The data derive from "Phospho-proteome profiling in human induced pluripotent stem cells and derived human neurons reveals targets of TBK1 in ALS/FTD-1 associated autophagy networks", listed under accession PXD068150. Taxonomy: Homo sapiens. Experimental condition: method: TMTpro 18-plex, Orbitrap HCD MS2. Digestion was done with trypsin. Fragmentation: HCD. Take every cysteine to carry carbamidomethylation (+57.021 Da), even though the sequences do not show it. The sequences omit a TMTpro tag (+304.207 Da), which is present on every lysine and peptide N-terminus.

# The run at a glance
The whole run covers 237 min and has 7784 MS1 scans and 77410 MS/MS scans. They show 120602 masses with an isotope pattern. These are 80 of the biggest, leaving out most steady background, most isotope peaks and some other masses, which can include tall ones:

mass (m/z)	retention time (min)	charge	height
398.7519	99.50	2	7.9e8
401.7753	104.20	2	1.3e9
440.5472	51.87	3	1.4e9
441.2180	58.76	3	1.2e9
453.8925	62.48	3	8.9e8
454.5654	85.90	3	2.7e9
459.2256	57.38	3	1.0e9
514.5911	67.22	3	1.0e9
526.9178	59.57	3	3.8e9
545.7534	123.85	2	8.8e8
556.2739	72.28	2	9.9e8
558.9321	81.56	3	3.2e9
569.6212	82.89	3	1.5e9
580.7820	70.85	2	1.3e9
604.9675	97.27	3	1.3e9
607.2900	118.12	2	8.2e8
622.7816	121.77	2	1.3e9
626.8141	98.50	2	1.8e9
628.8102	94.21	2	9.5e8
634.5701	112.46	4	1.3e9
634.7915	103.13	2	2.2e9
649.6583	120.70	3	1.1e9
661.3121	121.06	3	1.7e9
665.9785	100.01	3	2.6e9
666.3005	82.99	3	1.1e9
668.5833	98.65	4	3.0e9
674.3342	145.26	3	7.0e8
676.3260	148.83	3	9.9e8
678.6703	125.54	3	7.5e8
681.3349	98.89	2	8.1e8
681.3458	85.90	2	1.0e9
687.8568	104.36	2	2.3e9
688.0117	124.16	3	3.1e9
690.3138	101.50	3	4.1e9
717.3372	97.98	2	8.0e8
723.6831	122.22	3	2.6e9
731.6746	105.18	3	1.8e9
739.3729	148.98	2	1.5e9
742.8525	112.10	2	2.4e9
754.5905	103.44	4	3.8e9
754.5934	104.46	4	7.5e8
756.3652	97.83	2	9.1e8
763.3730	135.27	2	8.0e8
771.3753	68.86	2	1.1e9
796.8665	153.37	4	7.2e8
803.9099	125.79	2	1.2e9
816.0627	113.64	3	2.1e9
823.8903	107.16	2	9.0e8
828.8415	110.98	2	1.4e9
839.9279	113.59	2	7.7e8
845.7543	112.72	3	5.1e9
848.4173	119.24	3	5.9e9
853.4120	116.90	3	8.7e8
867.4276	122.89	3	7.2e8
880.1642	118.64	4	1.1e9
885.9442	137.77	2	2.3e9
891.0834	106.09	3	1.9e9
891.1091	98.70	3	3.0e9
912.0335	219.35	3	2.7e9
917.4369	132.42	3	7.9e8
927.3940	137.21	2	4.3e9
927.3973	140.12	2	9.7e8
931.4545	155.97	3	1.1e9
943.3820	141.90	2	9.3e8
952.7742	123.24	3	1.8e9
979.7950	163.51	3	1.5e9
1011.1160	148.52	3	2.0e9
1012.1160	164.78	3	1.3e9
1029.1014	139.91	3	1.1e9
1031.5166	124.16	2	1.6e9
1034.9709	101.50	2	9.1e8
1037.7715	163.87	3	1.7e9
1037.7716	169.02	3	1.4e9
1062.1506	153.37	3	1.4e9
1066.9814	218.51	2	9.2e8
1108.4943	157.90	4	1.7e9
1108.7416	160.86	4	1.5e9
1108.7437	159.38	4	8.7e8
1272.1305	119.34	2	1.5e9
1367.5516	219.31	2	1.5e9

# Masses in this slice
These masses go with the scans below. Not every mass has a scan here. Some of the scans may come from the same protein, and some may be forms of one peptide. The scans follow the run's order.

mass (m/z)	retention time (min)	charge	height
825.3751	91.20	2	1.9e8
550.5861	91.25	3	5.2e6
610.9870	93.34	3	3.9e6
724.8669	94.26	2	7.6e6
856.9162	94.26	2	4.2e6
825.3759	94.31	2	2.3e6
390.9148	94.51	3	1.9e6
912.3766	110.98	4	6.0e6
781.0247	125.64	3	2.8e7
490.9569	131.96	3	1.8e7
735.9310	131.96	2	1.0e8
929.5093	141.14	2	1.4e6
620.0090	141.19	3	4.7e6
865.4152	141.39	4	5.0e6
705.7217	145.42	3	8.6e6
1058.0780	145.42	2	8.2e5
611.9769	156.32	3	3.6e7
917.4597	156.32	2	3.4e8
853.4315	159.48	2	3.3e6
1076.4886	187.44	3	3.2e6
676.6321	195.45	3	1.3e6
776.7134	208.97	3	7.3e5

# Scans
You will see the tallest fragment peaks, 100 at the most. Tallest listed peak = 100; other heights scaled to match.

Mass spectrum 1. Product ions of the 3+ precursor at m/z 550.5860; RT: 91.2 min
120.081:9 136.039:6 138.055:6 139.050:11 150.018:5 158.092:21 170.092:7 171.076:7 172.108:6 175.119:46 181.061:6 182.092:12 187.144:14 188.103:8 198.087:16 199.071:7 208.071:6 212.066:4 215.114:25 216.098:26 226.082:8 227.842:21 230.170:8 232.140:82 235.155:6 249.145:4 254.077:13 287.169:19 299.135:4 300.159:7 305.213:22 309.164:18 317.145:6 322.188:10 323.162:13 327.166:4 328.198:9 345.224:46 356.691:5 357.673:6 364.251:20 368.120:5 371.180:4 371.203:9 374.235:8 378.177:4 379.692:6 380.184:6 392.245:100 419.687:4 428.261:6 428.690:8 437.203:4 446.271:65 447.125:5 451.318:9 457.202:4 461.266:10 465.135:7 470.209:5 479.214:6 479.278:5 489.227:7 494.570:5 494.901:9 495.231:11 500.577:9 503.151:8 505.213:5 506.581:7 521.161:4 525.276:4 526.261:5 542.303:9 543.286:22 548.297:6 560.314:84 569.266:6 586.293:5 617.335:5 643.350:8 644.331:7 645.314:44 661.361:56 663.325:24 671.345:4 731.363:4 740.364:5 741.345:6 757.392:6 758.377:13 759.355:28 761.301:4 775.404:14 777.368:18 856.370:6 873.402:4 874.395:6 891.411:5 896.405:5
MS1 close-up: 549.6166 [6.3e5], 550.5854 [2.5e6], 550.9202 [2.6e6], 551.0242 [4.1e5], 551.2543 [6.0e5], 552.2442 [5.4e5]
Assignment: SSS(ph)DNNTNTLGR
Estimated confidence: fairly confident
Also possible: SS(ph)SDNNTNTLGR - doubtful
The fragments leave the site open.
From: E3 ubiquitin-protein ligase HECTD1 (HECTD1, Q9ULT8)
Labelled peaks, taking the likeliest candidate: y1 = 175.12; y2 = 232.14; y3 = 345.22; y4 = 446.27; y5 = 560.31; y6 = 661.36; y7 = 775.40; b1 = 392.25; b2 = 479.28; b4 = 761.30; y1-NH3 = 158.09; y2-NH3 = 215.11; y3-NH3 = 328.20; y4-H2O = 428.26; y5-H2O = 542.30; y5-NH3 = 543.29; y6-H2O = 643.35; y6-NH3 = 644.33; y7-H2O = 757.39; y7-NH3 = 758.38; y7-NH3²⁺ = 379.69; b2-H2O = 461.27; b3-H3PO4 = 548.30; b4-H3PO4 = 663.33; b5-H3PO4 = 777.37; b6-H3PO4 = 891.41; a1 = 364.25; int. NT-CO = 188.10; int. NT-H2O = 198.09; int. NT = 216.10; int. TNT-H2O = 299.14; int. TNT = 317.15; tag ion = 305.21

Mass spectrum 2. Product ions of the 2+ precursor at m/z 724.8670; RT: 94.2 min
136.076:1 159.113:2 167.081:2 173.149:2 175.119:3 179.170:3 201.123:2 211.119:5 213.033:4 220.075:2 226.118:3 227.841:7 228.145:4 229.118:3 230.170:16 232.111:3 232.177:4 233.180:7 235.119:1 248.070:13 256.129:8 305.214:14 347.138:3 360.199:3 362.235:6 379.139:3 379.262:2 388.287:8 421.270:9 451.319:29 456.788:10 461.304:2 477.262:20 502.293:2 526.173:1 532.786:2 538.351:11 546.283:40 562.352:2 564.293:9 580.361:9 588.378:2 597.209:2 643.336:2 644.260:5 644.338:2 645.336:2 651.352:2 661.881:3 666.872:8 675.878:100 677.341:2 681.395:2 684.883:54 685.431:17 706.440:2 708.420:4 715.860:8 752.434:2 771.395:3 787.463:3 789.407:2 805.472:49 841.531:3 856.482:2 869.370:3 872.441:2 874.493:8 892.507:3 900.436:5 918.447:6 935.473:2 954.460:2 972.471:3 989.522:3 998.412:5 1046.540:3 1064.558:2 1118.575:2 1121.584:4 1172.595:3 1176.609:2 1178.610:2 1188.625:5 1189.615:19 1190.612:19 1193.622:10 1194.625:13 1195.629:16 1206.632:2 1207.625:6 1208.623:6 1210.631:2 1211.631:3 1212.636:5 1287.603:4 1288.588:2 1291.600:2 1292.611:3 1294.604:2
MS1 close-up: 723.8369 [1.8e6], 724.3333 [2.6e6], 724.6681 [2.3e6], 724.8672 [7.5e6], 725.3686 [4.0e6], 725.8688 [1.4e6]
Assignment: GDS(ph)PQEK
Estimated confidence: confident
From: Transcription factor A, mitochondrial (TFAM, Q00059)
Labelled peaks: y1 = 451.32; y2 = 580.36; y3 = 708.42; y4 = 805.47; y5 = 972.47; b1 = 362.24; b2 = 477.26; b3 = 644.26; b5 = 869.37; b6 = 998.41; y2-H2O = 562.35; y4-H2O = 787.46; y5-H3PO4 = 874.49; y5-H2O = 954.46; y6-H3PO4 = 989.52; b3-H3PO4 = 546.28; b4-H3PO4 = 643.34; b5-H3PO4 = 771.40; b6-H3PO4 = 900.44; p-H3PO4²⁺ = 675.88; p-H2O²⁺ = 715.86; int. PQ = 226.12; tag ion = 305.21

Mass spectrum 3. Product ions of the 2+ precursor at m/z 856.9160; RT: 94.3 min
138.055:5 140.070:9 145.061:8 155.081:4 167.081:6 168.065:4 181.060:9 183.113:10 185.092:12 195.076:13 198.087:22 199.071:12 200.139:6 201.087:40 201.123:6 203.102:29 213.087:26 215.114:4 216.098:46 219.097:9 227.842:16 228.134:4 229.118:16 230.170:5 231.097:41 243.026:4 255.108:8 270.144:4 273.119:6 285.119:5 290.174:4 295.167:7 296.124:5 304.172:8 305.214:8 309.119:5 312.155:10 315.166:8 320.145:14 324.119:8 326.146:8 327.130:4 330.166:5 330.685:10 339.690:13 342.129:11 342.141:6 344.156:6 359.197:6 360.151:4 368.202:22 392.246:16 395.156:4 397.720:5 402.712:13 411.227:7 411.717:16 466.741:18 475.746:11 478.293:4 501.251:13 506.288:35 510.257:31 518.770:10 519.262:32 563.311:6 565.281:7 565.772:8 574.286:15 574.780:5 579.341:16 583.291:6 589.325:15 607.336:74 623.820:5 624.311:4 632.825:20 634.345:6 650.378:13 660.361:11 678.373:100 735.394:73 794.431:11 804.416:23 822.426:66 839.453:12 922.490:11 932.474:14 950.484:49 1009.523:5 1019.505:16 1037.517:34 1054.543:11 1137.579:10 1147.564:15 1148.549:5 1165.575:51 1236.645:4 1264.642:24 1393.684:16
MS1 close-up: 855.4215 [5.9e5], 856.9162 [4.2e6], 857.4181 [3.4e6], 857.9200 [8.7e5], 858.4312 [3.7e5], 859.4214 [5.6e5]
Assignment: SNTAGSQSQVETEA
Estimated confidence: confident
From: Peptidyl-prolyl cis-trans isomerase FKBP4 (FKBP4, Q02790)
Labelled peaks: y2 = 219.10; y3 = 320.15; b1 = 392.25; b2 = 506.29; b3 = 607.34; b4 = 678.37; b5 = 735.39; b6 = 822.43; b7 = 950.48; b8 = 1037.52; b9 = 1165.58; b10 = 1264.64; b11 = 1393.68; y2-H2O = 201.09; b3-H2O = 589.33; b4-H2O = 660.36; b6-H2O = 804.42; b7-H2O = 932.47; b8-H2O = 1019.51; b9-H2O = 1147.56; b9-NH3 = 1148.55; a2 = 478.29; a3 = 579.34; a4 = 650.38; a6 = 794.43; a7 = 922.49; a8 = 1009.52; a9 = 1137.58; a10 = 1236.65; int. GS = 145.06; int. NT-H2O = 198.09; int. QV-CO = 200.14; int. VE-CO = 201.12; int. ET-CO = 203.10; int. ET-H2O = 213.09; int. NT = 216.10; int. QV = 228.13; int. VE = 229.12; int. ET = 231.10; int. GSQ-H2O = 255.11; int. GSQ = 273.12; int. VET-H2O = 312.16; int. SQV = 315.17; int. QSQ-H2O = 326.15; int. VET = 330.17; int. QSQ = 344.16; int. GSQS = 360.15; tag ion = 305.21

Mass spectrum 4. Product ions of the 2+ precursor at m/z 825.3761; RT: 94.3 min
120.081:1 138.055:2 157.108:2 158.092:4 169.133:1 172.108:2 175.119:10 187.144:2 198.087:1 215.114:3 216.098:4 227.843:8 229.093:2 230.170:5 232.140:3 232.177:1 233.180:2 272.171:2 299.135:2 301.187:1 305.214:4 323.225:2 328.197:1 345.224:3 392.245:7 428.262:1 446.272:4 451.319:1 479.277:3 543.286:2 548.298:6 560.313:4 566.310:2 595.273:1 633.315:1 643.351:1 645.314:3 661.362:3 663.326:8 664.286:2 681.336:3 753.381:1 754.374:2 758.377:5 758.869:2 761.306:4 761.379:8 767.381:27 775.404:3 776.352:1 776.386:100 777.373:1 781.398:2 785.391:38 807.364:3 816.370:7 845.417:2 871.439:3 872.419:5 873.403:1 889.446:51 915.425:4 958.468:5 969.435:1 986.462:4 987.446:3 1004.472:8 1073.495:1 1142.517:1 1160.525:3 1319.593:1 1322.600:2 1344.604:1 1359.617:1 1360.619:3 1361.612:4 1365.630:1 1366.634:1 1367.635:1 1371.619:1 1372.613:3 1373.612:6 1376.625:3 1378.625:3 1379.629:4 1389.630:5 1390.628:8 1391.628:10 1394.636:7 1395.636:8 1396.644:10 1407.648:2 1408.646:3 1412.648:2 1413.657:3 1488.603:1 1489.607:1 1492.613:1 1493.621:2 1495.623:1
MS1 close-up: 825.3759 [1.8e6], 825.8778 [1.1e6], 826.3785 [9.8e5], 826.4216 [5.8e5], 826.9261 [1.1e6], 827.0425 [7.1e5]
Same neutral mass as scan 1, at another charge, but 3 min later. The peaks in common include scan 1's b4, y1, y2, y3, y4, y5, y6 and y7.
Assignment: SSS(ph)DNNTNTLGR
Estimated confidence: confident
From: E3 ubiquitin-protein ligase HECTD1 (HECTD1, Q9ULT8)
Labelled peaks: y1 = 175.12; y2 = 232.14; y3 = 345.22; y4 = 446.27; y5 = 560.31; y6 = 661.36; y7 = 775.40; y8 = 889.45; y9 = 1004.47; b1 = 392.25; b2 = 479.28; b4 = 761.31; y1-H2O = 157.11; y1-NH3 = 158.09; y2-NH3 = 215.11; y3-NH3 = 328.20; y4-H2O = 428.26; y5-NH3 = 543.29; y6-H2O = 643.35; y7-NH3 = 758.38; y8-H2O = 871.44; y8-NH3 = 872.42; y9-H2O = 986.46; y9-NH3 = 987.45; y10-H3PO4 = 1073.50; y11-H3PO4 = 1160.53; b3-H3PO4 = 548.30; b4-H3PO4 = 663.33; b5-H3PO4 = 777.37; p-H3PO4²⁺ = 776.39; p-H2O²⁺ = 816.37; int. NT-H2O = 198.09; int. NT = 216.10; int. NN = 229.09; tag ion = 305.21

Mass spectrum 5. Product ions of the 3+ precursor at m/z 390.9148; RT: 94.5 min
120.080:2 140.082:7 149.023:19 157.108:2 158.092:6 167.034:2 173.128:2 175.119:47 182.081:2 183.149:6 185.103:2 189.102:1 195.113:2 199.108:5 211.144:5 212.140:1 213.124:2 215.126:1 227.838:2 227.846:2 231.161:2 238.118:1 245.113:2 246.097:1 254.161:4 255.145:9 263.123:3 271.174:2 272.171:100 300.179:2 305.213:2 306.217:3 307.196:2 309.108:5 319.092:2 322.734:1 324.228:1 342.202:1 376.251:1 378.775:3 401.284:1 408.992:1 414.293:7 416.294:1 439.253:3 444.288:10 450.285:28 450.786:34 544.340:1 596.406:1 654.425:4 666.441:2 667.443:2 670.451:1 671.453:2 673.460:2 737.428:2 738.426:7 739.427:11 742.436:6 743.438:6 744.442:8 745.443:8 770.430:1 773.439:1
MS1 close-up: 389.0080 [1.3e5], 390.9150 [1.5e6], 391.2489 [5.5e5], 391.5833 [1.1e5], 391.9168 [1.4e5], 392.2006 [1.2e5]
Assignment: RPLLDPR
Estimated confidence: fairly confident
From: NudC domain-containing protein 1 (NUDCD1, Q96RS6)
Labelled peaks: y1 = 175.12; y2 = 272.17; b1²⁺ = 231.16; b3 = 671.45; b5²⁺ = 450.29; y1-H2O = 157.11; y1-NH3 = 158.09; y2-H2O = 254.16; y2-NH3 = 255.15; b2-NH3²⁺ = 271.17; b3-NH3 = 654.43; int. PL-CO = 183.15; int. PL = 211.14; int. PLL = 324.23; int. LLD = 342.20; int. PLLD = 439.25; tag ion = 305.21

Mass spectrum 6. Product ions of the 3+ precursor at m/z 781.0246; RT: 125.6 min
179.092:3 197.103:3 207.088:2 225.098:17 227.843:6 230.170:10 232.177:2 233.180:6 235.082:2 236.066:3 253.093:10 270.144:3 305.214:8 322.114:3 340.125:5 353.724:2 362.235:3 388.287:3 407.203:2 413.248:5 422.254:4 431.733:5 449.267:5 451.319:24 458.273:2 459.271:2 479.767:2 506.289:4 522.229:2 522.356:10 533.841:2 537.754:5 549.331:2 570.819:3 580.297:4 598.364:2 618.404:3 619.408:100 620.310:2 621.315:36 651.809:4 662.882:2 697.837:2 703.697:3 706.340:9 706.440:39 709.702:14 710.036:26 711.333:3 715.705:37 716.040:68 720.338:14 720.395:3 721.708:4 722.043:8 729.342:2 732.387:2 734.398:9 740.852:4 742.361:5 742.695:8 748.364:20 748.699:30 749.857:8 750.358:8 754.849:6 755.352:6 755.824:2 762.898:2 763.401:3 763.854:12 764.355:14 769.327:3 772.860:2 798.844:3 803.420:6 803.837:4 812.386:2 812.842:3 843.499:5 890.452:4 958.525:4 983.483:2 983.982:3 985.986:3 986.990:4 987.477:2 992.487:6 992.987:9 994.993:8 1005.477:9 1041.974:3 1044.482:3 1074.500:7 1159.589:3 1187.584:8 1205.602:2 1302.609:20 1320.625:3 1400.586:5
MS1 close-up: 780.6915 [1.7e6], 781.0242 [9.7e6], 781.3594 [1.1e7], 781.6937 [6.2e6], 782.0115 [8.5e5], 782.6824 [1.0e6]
Assignment: GSGDIS(ph)SDS(ph)IDHSPAK
Estimated confidence: tentative
Also possible: GSGDISS(ph)DS(ph)IDHSPAK - doubtful
The fragments leave the site open.
From: Histone-lysine N-methyltransferase SUV39H2 (SUV39H2, Q9H5I1)
Labelled peaks, taking the likeliest candidate: y1 = 451.32; y2 = 522.36; y3 = 619.41; y4 = 706.44; y4²⁺ = 353.72; y5 = 843.50; y5²⁺ = 422.25; y6 = 958.53; y6²⁺ = 479.77; b1 = 362.24; b2 = 449.27; b3 = 506.29; b4 = 621.32; b5 = 734.40; y5-H2O²⁺ = 413.25; y8-H3PO4²⁺ = 570.82; y11-H3PO4²⁺ = 755.35; b6-H3PO4 = 803.42; b7-H3PO4 = 890.45; b8-H3PO4 = 1005.48; b11-H3PO4 = 1400.59; b12-H3PO4²⁺ = 769.33; b13-H3PO4²⁺ = 812.84; p-H3PO4³⁺ = 748.36; int. DHS-H2O = 322.11; int. DHS = 340.13; tag ion = 305.21; p-H3PO4³⁺ M+1 = 748.70

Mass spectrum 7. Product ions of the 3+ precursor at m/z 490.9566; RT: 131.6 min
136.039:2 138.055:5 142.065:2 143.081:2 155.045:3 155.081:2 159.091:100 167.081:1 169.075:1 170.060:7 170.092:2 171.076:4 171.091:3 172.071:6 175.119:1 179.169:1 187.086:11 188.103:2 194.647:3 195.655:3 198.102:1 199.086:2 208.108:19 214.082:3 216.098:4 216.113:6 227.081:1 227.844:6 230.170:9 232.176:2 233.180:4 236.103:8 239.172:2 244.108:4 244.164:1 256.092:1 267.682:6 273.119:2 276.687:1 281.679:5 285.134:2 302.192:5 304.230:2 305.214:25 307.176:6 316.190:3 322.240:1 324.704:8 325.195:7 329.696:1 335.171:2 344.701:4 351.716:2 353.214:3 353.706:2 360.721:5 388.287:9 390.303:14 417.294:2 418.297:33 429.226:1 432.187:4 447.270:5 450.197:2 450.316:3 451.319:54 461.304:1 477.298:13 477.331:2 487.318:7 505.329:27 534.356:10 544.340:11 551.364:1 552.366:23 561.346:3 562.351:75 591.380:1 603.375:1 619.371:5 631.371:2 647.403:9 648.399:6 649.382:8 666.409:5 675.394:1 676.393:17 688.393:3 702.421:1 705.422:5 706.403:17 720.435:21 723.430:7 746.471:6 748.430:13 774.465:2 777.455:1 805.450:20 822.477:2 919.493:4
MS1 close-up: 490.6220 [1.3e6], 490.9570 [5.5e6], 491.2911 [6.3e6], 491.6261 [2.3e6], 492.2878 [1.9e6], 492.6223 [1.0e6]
Assignment: ISGWGNTK
Estimated confidence: confident
From: Serine protease 1 (PRSS1, P00760, Bos taurus), a common contaminant
Labelled peaks: y1 = 451.32; y2 = 552.37; y2²⁺ = 276.69; y3 = 666.41; y4 = 723.43; b1 = 418.30; b2 = 505.33; b3 = 562.35; b4 = 748.43; b5 = 805.45; b6 = 919.49; y2-H2O²⁺ = 267.68; y3-H2O = 648.40; y3-NH3 = 649.38; y3-H2O²⁺ = 324.70; y3-NH3²⁺ = 325.20; y4-H2O = 705.42; y4-NH3 = 706.40; y4-H2O²⁺ = 353.21; y4-NH3²⁺ = 353.71; b2-H2O = 487.32; b3-H2O = 544.34; a1 = 390.30; a2 = 477.33; a3 = 534.36; a4 = 720.44; a5 = 777.46; int. GN = 172.07; int. NT-CO = 188.10; int. NT = 216.10; int. GW-CO = 216.11; int. GW = 244.11; int. GNT = 273.12; imm. W = 159.09; tag ion = 305.21

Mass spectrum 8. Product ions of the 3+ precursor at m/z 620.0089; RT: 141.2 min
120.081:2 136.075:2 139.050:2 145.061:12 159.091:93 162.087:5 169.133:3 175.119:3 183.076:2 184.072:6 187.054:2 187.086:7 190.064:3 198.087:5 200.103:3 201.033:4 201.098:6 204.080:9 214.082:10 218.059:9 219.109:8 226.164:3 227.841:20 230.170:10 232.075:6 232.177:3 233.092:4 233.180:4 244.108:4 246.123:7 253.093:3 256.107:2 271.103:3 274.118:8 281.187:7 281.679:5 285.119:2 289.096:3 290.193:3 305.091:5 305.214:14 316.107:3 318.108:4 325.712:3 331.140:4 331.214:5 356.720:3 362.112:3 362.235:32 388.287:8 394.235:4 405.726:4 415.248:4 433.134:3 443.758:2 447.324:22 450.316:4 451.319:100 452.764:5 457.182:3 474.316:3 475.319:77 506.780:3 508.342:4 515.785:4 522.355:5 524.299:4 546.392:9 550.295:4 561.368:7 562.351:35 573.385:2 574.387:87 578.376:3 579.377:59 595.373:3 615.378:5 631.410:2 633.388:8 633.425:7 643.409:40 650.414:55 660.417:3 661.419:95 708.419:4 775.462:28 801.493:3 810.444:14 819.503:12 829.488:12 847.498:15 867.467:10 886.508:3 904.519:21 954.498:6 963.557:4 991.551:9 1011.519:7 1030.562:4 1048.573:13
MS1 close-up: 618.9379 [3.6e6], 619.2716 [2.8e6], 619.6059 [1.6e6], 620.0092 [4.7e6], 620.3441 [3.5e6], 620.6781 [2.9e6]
Assignment: GIVSWGSGCAQK
Estimated confidence: confident
From: Serine protease 1 (PRSS1, P00760, Bos taurus), a common contaminant
Labelled peaks: y1 = 451.32; y1²⁺ = 226.16; y2 = 579.38; y2²⁺ = 290.19; y3 = 650.41; y3²⁺ = 325.71; y4 = 810.44; y4²⁺ = 405.73; y5 = 867.47; y6 = 954.50; y7 = 1011.52; b1 = 362.24; b2 = 475.32; b3 = 574.39; b4 = 661.42; b5 = 847.50; b6 = 904.52; b7 = 991.55; b8 = 1048.57; y2-H2O = 561.37; y2-NH3 = 562.35; y2-NH3²⁺ = 281.68; y3-NH3 = 633.39; b4-H2O = 643.41; b5-H2O = 829.49; b6-H2O = 886.51; b8-H2O = 1030.56; a2 = 447.32; a3 = 546.39; a4 = 633.43; a5 = 819.50; a7 = 963.56; int. GS = 145.06; int. GC-CO = 190.06; int. AQ = 200.10; int. CA-CO = 204.08; int. GC = 218.06; int. CA = 232.08; int. WG = 244.11; int. SW-CO = 246.12; int. SW-H2O = 256.11; int. SW = 274.12; int. GCA = 289.10; int. SGC = 305.09; int. SWG = 331.14; int. GSGC = 362.11; imm. W = 159.09; tag ion = 305.21

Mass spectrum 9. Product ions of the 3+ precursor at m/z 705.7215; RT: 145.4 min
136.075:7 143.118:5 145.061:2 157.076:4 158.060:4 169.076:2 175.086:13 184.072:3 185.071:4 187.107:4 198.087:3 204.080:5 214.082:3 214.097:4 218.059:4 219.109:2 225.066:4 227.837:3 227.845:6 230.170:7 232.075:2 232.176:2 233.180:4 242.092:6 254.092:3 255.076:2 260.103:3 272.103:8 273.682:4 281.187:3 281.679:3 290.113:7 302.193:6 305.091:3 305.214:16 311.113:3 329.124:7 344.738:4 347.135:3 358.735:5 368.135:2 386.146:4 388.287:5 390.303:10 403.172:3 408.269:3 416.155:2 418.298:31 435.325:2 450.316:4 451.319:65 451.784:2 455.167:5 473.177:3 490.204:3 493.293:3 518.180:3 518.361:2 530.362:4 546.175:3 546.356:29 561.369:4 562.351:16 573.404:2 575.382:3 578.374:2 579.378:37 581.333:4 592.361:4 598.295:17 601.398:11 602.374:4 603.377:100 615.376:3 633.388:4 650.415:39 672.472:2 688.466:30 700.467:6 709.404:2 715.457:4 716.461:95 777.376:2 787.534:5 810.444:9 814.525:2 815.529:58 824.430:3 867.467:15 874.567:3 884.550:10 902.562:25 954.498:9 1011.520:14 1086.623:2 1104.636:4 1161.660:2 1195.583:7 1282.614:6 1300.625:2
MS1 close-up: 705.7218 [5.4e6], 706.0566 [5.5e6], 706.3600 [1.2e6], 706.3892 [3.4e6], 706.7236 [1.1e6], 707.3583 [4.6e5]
Relative to scan 8, the neutral mass is about 257.14 Da heavier. Shared peaks include scan 8's y1, y2, y3, y4, y5, y6 and y7. Moved by the same mass: that scan's b5 to 1104.64 (b7 here), b6 to 1161.66 (b8 here).
Assignment: LQGIVSW(ox)GSGCAQK
Estimated confidence: fairly confident
From: Serine protease 1 (PRSS1, P00760, Bos taurus), a common contaminant
Labelled peaks: y1 = 451.32; y2 = 579.38; y3 = 650.42; y4 = 810.44; y5 = 867.47; y6 = 954.50; y7 = 1011.52; y9 = 1300.63; b1 = 418.30; b2 = 546.36; b3 = 603.38; b4 = 716.46; b5 = 815.53; b6 = 902.56; b7 = 1104.64; b8 = 1161.66; y2-H2O = 561.37; y2-NH3 = 562.35; y2-NH3²⁺ = 281.68; y3-NH3 = 633.39; y8-H2O = 1195.58; y8-H2O²⁺ = 598.30; y9-H2O = 1282.61; b6-H2O = 884.55; b7-H2O = 1086.62; a1 = 390.30; a2 = 518.36; a3 = 575.38; a4 = 688.47; a5 = 787.53; a6 = 874.57; int. GS = 145.06; int. VS = 187.11; int. CA-CO = 204.08; int. GC = 218.06; int. CA = 232.08; int. W(ox)G = 260.10; int. SW(ox)-H2O = 272.10; int. SW(ox) = 290.11; int. SGC = 305.09; int. SW(ox)G-H2O = 329.12; int. SW(ox)G = 347.14; tag ion = 305.21

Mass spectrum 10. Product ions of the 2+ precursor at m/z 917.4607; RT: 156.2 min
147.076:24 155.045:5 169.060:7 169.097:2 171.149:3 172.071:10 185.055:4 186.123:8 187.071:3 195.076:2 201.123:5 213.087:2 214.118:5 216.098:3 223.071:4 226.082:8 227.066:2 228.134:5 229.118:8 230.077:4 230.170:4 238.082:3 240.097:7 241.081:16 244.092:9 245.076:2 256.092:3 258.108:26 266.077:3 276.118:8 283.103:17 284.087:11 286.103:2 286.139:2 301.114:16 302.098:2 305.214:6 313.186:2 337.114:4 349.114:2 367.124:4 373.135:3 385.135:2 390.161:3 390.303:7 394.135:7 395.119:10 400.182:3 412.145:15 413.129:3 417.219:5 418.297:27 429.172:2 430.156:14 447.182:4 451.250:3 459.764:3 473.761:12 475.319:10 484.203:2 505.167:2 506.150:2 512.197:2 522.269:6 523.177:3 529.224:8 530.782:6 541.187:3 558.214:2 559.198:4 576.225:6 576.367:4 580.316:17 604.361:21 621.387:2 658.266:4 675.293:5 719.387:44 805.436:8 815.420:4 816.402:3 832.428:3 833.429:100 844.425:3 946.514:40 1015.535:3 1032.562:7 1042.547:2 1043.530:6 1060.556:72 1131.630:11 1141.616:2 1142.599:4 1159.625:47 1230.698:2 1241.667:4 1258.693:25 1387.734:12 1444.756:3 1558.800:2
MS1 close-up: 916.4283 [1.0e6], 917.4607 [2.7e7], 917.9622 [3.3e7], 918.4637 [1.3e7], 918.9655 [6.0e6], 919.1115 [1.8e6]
Assignment: LGEDNINVVEGNEQ
Estimated confidence: confident
From: Serine protease 1 (PRSS1, P00760, Bos taurus), a common contaminant
Labelled peaks: y1 = 147.08; y2 = 276.12; y3 = 390.16; y4 = 447.18; y5 = 576.23; y6 = 675.29; b1 = 418.30; b2 = 475.32; b3 = 604.36; b4 = 719.39; b5 = 833.43; b6 = 946.51; b7 = 1060.56; b8 = 1159.63; b9 = 1258.69; b10 = 1387.73; b11 = 1444.76; b12 = 1558.80; y2-H2O = 258.11; y3-NH3 = 373.14; y4-H2O = 429.17; y4-NH3 = 430.16; y5-H2O = 558.21; y5-NH3 = 559.20; y6-NH3 = 658.27; b5-H2O = 815.42; b5-NH3 = 816.40; b7-H2O = 1042.55; b7-NH3 = 1043.53; b8-H2O = 1141.62; b8-NH3 = 1142.60; b9-NH3 = 1241.67; a1 = 390.30; a3 = 576.37; a5 = 805.44; a7 = 1032.56; a8 = 1131.63; a9 = 1230.70; int. GE-H2O = 169.06; int. GN = 172.07; int. NV-CO = 186.12; int. GE = 187.07; int. VE-CO = 201.12; int. NV = 214.12; int. NE-CO = 216.10; int. NE-H2O = 226.08; int. ED-H2O = 227.07; int. NI = 228.13; int. VE = 229.12; int. DN = 230.08; int. NE = 244.09; int. ED = 245.08; int. EGN-H2O = 283.10; int. GED-H2O = 284.09; int. VEG = 286.14; int. EGN = 301.11; int. GED = 302.10; int. NVV = 313.19; int. VEGN = 400.18; tag ion = 305.21

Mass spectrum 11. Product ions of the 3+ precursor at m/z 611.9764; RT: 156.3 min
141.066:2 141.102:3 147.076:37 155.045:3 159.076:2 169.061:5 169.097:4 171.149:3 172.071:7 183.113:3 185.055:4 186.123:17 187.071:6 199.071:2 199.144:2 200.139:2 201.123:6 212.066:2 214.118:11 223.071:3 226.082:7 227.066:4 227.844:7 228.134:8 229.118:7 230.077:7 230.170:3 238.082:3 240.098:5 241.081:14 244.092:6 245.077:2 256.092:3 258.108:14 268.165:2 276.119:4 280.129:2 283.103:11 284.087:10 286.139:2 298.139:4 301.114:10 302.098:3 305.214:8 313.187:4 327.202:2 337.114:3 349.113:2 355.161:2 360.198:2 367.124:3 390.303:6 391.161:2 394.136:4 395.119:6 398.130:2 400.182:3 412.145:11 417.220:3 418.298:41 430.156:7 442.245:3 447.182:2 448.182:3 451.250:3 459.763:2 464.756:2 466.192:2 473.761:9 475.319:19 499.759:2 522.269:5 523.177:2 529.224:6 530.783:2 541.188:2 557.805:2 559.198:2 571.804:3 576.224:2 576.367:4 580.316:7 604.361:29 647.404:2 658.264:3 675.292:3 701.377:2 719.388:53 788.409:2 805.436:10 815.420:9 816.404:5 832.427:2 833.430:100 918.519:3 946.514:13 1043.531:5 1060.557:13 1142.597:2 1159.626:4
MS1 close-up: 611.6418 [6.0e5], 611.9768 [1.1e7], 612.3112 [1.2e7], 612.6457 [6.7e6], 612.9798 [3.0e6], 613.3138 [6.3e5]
Same neutral mass as scan 10, in a different charge state and at about the same time. The peaks in common include scan 10's b6, b7, b8, y1, y2, y4, y5 and y6.
Assignment: LGEDNINVVEGNEQ
Estimated confidence: confident
From: Serine protease 1 (PRSS1, P00760, Bos taurus), a common contaminant
Labelled peaks: y1 = 147.08; y2 = 276.12; y4 = 447.18; y5 = 576.22; y6 = 675.29; b1 = 418.30; b2 = 475.32; b3 = 604.36; b4 = 719.39; b5 = 833.43; b6 = 946.51; b7 = 1060.56; b8 = 1159.63; y2-H2O = 258.11; y4-NH3 = 430.16; y5-NH3 = 559.20; y6-NH3 = 658.26; b4-H2O = 701.38; b5-H2O = 815.42; b5-NH3 = 816.40; b7-NH3 = 1043.53; b8-NH3 = 1142.60; a1 = 390.30; a3 = 576.37; a5 = 805.44; a6 = 918.52; int. GE-CO = 159.08; int. GE-H2O = 169.06; int. VV-CO = 171.15; int. GN = 172.07; int. NV-CO = 186.12; int. GE = 187.07; int. VV = 199.14; int. NI-CO = 200.14; int. VE-CO = 201.12; int. NV = 214.12; int. NE-H2O = 226.08; int. ED-H2O = 227.07; int. NI = 228.13; int. VE = 229.12; int. DN = 230.08; int. NE = 244.09; int. ED = 245.08; int. EGN-H2O = 283.10; int. GED-H2O = 284.09; int. VEG = 286.14; int. EGN = 301.11; int. GED = 302.10; int. NVV = 313.19; int. INV = 327.20; int. VEGN = 400.18; tag ion = 305.21

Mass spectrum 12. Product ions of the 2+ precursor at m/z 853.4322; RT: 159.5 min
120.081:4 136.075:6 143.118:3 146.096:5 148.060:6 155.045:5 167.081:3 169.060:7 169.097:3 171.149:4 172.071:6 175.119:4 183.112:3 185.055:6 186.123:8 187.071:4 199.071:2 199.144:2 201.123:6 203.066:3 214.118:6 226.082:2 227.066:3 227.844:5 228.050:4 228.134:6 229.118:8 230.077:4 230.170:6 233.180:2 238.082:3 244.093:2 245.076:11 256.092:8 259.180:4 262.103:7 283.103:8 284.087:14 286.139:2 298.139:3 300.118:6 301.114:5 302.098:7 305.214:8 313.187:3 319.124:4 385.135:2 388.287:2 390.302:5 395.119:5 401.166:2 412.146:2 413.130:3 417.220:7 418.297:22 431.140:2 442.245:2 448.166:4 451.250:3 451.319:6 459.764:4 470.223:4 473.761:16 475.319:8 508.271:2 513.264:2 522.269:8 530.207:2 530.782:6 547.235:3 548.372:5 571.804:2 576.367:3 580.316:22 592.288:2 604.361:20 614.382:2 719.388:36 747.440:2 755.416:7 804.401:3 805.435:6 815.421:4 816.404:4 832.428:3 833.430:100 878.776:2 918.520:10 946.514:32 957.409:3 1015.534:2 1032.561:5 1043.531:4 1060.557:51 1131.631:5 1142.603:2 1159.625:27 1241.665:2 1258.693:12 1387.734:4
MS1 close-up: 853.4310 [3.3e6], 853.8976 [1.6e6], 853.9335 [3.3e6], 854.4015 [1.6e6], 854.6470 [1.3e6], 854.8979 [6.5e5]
Compared with scan 10, the neutral mass is about 128.06 Da lighter. Recurring here: that scan's b3, b4, b5, b6, b7, b8, b9 and b10. Shifted by that mass: scan 10's y2 to 148.06 (y1 here), y3 to 262.10 (y2 here), y4 to 319.12 (y3 here), y5 to 448.17 (y4 here), y6 to 547.24 (y5 here).
Assignment: LGEDNINVVEGNE
Estimated confidence: confident
From: Serine protease 1 (PRSS1, P00760, Bos taurus), a common contaminant
Labelled peaks: y1 = 148.06; y2 = 262.10; y3 = 319.12; y4 = 448.17; y5 = 547.24; b1 = 418.30; b2 = 475.32; b3 = 604.36; b4 = 719.39; b5 = 833.43; b6 = 946.51; b7 = 1060.56; b8 = 1159.63; b9 = 1258.69; b10 = 1387.73; y2-H2O = 244.09; y2-NH3 = 245.08; y3-H2O = 301.11; y3-NH3 = 302.10; y4-NH3 = 431.14; y5-NH3 = 530.21; b5-H2O = 815.42; b5-NH3 = 816.40; b7-NH3 = 1043.53; b8-NH3 = 1142.60; b9-NH3 = 1241.67; a1 = 390.30; a3 = 576.37; a5 = 805.44; a6 = 918.52; a7 = 1032.56; a8 = 1131.63; int. GE-H2O = 169.06; int. VV-CO = 171.15; int. GN = 172.07; int. NV-CO = 186.12; int. GE = 187.07; int. VV = 199.14; int. VE-CO = 201.12; int. NV = 214.12; int. NI = 228.13; int. VE = 229.12; int. DN = 230.08; int. VEG = 286.14; int. NVV = 313.19; tag ion = 305.21

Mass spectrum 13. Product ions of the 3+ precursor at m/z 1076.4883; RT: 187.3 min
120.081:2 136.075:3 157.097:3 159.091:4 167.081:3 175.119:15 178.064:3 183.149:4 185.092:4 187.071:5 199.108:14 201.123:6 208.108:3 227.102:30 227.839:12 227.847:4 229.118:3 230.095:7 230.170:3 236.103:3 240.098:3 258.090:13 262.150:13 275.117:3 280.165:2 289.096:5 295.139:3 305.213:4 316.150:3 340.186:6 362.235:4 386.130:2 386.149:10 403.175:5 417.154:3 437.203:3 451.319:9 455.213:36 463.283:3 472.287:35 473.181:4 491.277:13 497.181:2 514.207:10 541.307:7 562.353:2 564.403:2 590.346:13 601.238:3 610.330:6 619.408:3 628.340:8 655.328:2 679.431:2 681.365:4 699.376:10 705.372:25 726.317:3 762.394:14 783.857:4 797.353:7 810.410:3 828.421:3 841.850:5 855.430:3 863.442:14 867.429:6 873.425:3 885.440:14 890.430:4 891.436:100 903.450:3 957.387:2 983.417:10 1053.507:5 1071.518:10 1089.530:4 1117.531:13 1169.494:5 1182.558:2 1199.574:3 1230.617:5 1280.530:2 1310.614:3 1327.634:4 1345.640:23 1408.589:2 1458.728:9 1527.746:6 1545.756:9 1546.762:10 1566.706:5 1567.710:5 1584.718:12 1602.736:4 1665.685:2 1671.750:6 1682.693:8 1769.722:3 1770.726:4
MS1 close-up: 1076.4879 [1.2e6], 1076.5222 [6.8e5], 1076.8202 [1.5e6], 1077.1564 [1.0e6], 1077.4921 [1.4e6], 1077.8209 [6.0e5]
Assignment: GEVDGEPELDISPCQQWGEASS(ph)PISR
Estimated confidence: confident
From: Zinc finger protein 239 (ZNF239, Q16600)
Labelled peaks: y1 = 175.12; y2 = 262.15; y4 = 472.29; y6 = 726.32; y7 = 797.35; y9 = 983.42; y10 = 1169.49; y14 = 1682.69; y14²⁺ = 841.85; y15 = 1769.72; b1 = 362.24; b2 = 491.28; b3 = 590.35; b4 = 705.37; b5 = 762.39; b6 = 891.44; b8 = 1117.53; b9 = 1230.62; b10 = 1345.64; b11 = 1458.73; b12 = 1545.76; y5-H3PO4 = 541.31; y6-H3PO4 = 628.34; y7-H3PO4 = 699.38; y8-H3PO4 = 828.42; y9-H3PO4 = 885.44; y10-H3PO4 = 1071.52; y11-H3PO4 = 1199.57; y11-NH3 = 1280.53; y12-NH3 = 1408.59; y14-H3PO4 = 1584.72; y15-H3PO4 = 1671.75; b6-H2O = 873.43; b10-H2O = 1327.63; b12-H2O = 1527.75; a2 = 463.28; a3 = 562.35; a6 = 863.44; a8 = 1089.53; int. SP-CO = 157.10; int. SP-H2O = 167.08; int. SP = 185.09; int. GE = 187.07; int. EP-CO = 199.11; int. IS = 201.12; int. EP = 227.10; int. EV = 229.12; int. PC-CO = 230.10; int. PC = 258.09; int. CQ = 289.10; int. DIS = 316.15; int. PEL = 340.19; int. PCQ = 386.15; int. CQQ = 417.15; int. PELD = 455.21; int. SPCQ = 473.18; int. PCQQ = 514.21; int. PELDIS = 655.33; imm. W = 159.09; tag ion = 305.21; b12 M+1 = 1546.76; y15 M+1 = 1770.73

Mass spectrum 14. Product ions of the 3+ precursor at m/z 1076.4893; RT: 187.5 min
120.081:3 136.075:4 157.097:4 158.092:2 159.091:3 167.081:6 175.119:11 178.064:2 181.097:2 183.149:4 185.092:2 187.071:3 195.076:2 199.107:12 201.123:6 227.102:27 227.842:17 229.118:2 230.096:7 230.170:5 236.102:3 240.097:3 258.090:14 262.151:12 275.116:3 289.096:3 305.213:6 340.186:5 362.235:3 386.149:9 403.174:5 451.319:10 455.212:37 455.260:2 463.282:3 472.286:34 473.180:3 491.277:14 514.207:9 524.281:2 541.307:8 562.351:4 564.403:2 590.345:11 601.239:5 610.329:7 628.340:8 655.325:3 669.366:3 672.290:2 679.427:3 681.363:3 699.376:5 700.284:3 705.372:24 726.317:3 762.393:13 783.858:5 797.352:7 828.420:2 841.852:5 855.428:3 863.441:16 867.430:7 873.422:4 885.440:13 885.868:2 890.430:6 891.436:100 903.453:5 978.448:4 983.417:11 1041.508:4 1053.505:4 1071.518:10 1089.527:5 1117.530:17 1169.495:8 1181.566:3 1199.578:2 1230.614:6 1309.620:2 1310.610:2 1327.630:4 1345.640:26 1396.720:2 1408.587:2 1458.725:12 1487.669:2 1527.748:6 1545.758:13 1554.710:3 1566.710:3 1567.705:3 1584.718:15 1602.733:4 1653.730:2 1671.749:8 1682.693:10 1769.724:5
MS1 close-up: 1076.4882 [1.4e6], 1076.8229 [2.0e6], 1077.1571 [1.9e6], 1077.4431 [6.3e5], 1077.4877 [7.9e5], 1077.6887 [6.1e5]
The same precursor as scan 13 and at about the same time. The peaks in common include scan 13's y4, y6, y7, y9, y10, y14, y14²⁺ and y15.
Assignment: GEVDGEPELDISPCQQWGEASS(ph)PISR
Estimated confidence: confident
From: Zinc finger protein 239 (ZNF239, Q16600)
Labelled peaks: y1 = 175.12; y2 = 262.15; y4 = 472.29; y6 = 726.32; y7 = 797.35; y9 = 983.42; y10 = 1169.50; y14 = 1682.69; y14²⁺ = 841.85; y15 = 1769.72; b1 = 362.24; b2 = 491.28; b3 = 590.35; b4 = 705.37; b5 = 762.39; b6 = 891.44; b8 = 1117.53; b9 = 1230.61; b10 = 1345.64; b11 = 1458.73; b12 = 1545.76; y1-NH3 = 158.09; y4-NH3 = 455.26; y5-H3PO4 = 541.31; y6-H3PO4 = 628.34; y7-H3PO4 = 699.38; y8-H3PO4 = 828.42; y9-H3PO4 = 885.44; y10-H3PO4 = 1071.52; y11-H3PO4 = 1199.58; y12-NH3 = 1408.59; y13-H3PO4 = 1487.67; y14-H3PO4 = 1584.72; y15-H3PO4 = 1671.75; b6-H2O = 873.42; b10-H2O = 1327.63; b12-H2O = 1527.75; a2 = 463.28; a3 = 562.35; a6 = 863.44; int. SP-CO = 157.10; int. SP-H2O = 167.08; int. SP = 185.09; int. GE = 187.07; int. EP-CO = 199.11; int. IS = 201.12; int. EP = 227.10; int. EV = 229.12; int. PC-CO = 230.10; int. PC = 258.09; int. CQ = 289.10; int. PEL = 340.19; int. PCQ = 386.15; int. PELD = 455.21; int. SPCQ = 473.18; int. PCQQ = 514.21; int. PELDIS = 655.33; int. PCQQW = 700.28; imm. W = 159.09; tag ion = 305.21

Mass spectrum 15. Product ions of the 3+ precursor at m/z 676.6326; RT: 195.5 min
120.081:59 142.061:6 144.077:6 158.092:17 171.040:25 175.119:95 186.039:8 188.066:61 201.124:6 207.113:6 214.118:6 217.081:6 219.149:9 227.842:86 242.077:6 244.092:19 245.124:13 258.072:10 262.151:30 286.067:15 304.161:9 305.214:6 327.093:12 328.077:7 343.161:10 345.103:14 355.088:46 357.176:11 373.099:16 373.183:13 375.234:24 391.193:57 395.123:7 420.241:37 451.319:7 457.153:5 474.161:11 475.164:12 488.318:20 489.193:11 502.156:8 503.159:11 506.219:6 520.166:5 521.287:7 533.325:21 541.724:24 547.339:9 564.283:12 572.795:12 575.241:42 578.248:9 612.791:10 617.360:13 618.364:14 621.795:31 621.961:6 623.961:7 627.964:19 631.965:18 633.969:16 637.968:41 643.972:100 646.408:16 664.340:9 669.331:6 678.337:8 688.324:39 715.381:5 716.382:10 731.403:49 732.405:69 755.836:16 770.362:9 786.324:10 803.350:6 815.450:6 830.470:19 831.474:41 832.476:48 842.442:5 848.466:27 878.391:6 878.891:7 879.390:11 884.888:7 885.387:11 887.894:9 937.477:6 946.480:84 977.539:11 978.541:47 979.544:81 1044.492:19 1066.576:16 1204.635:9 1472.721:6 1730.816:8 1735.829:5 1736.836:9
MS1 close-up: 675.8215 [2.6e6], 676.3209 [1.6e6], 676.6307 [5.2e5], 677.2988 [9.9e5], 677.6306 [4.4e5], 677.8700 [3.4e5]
Assignment: no reliable match

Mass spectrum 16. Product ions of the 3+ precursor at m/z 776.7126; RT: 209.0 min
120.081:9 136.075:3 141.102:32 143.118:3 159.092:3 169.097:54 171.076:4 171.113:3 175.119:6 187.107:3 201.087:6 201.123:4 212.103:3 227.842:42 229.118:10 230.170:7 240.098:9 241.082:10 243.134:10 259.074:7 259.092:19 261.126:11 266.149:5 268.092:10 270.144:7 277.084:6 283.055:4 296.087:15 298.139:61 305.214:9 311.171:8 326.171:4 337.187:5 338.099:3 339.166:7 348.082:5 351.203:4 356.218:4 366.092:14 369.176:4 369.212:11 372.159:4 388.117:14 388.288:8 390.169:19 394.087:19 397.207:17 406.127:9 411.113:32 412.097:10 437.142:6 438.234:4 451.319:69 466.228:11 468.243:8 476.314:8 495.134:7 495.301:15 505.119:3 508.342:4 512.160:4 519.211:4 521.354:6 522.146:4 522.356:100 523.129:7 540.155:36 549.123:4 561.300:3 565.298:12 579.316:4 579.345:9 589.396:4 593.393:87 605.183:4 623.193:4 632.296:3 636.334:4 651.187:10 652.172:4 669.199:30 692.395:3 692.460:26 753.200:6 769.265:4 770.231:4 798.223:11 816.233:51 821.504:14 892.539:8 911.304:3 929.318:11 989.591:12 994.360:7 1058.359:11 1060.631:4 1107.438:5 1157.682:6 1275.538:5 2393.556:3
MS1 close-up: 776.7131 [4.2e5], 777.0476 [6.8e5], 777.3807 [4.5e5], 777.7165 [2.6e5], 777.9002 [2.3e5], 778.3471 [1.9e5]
Assignment: no peptide assigned

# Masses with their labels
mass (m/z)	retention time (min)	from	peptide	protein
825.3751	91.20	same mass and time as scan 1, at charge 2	SSS(ph)DNNTNTLGR (site uncertain)	HECTD1
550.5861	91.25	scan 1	SSS(ph)DNNTNTLGR (site uncertain)	HECTD1
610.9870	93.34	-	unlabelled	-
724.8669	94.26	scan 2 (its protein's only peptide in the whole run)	GDS(ph)PQEK	TFAM (rests on one peptide)
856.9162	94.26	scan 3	SNTAGSQSQVETEA	FKBP4
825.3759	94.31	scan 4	SSS(ph)DNNTNTLGR	HECTD1
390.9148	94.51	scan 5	RPLLDPR	NUDCD1
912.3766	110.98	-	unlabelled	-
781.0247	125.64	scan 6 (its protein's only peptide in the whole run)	GSGDIS(ph)SDS(ph)IDHSPAK (site uncertain)	SUV39H2 (rests on one peptide)
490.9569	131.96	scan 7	ISGWGNTK	PRSS1 of Bos taurus, a contaminant
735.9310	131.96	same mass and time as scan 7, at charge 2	ISGWGNTK	PRSS1 of Bos taurus, a contaminant
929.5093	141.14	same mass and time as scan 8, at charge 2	GIVSWGSGCAQK	PRSS1 of Bos taurus, a contaminant
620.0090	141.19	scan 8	GIVSWGSGCAQK	PRSS1 of Bos taurus, a contaminant
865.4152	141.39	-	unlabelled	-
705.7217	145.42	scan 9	LQGIVSW(ox)GSGCAQK	PRSS1 of Bos taurus, a contaminant
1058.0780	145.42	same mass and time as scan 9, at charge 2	LQGIVSW(ox)GSGCAQK	PRSS1 of Bos taurus, a contaminant
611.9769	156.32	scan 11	LGEDNINVVEGNEQ	PRSS1 of Bos taurus, a contaminant
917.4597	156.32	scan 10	LGEDNINVVEGNEQ	PRSS1 of Bos taurus, a contaminant
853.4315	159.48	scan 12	LGEDNINVVEGNE	PRSS1 of Bos taurus, a contaminant
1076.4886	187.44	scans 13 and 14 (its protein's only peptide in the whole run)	GEVDGEPELDISPCQQWGEASS(ph)PISR	ZNF239 (rests on one peptide)
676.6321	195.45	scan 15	unlabelled	-
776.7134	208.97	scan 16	unlabelled	-

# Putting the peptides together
- Scans 7, 8, 9, 10, 11 and 12: 5 peptides of Serine protease 1 (PRSS1, P00760, Bos taurus), a common contaminant. These scans cover residues 73-86, 141-148 and 210-223 of its 246 residues.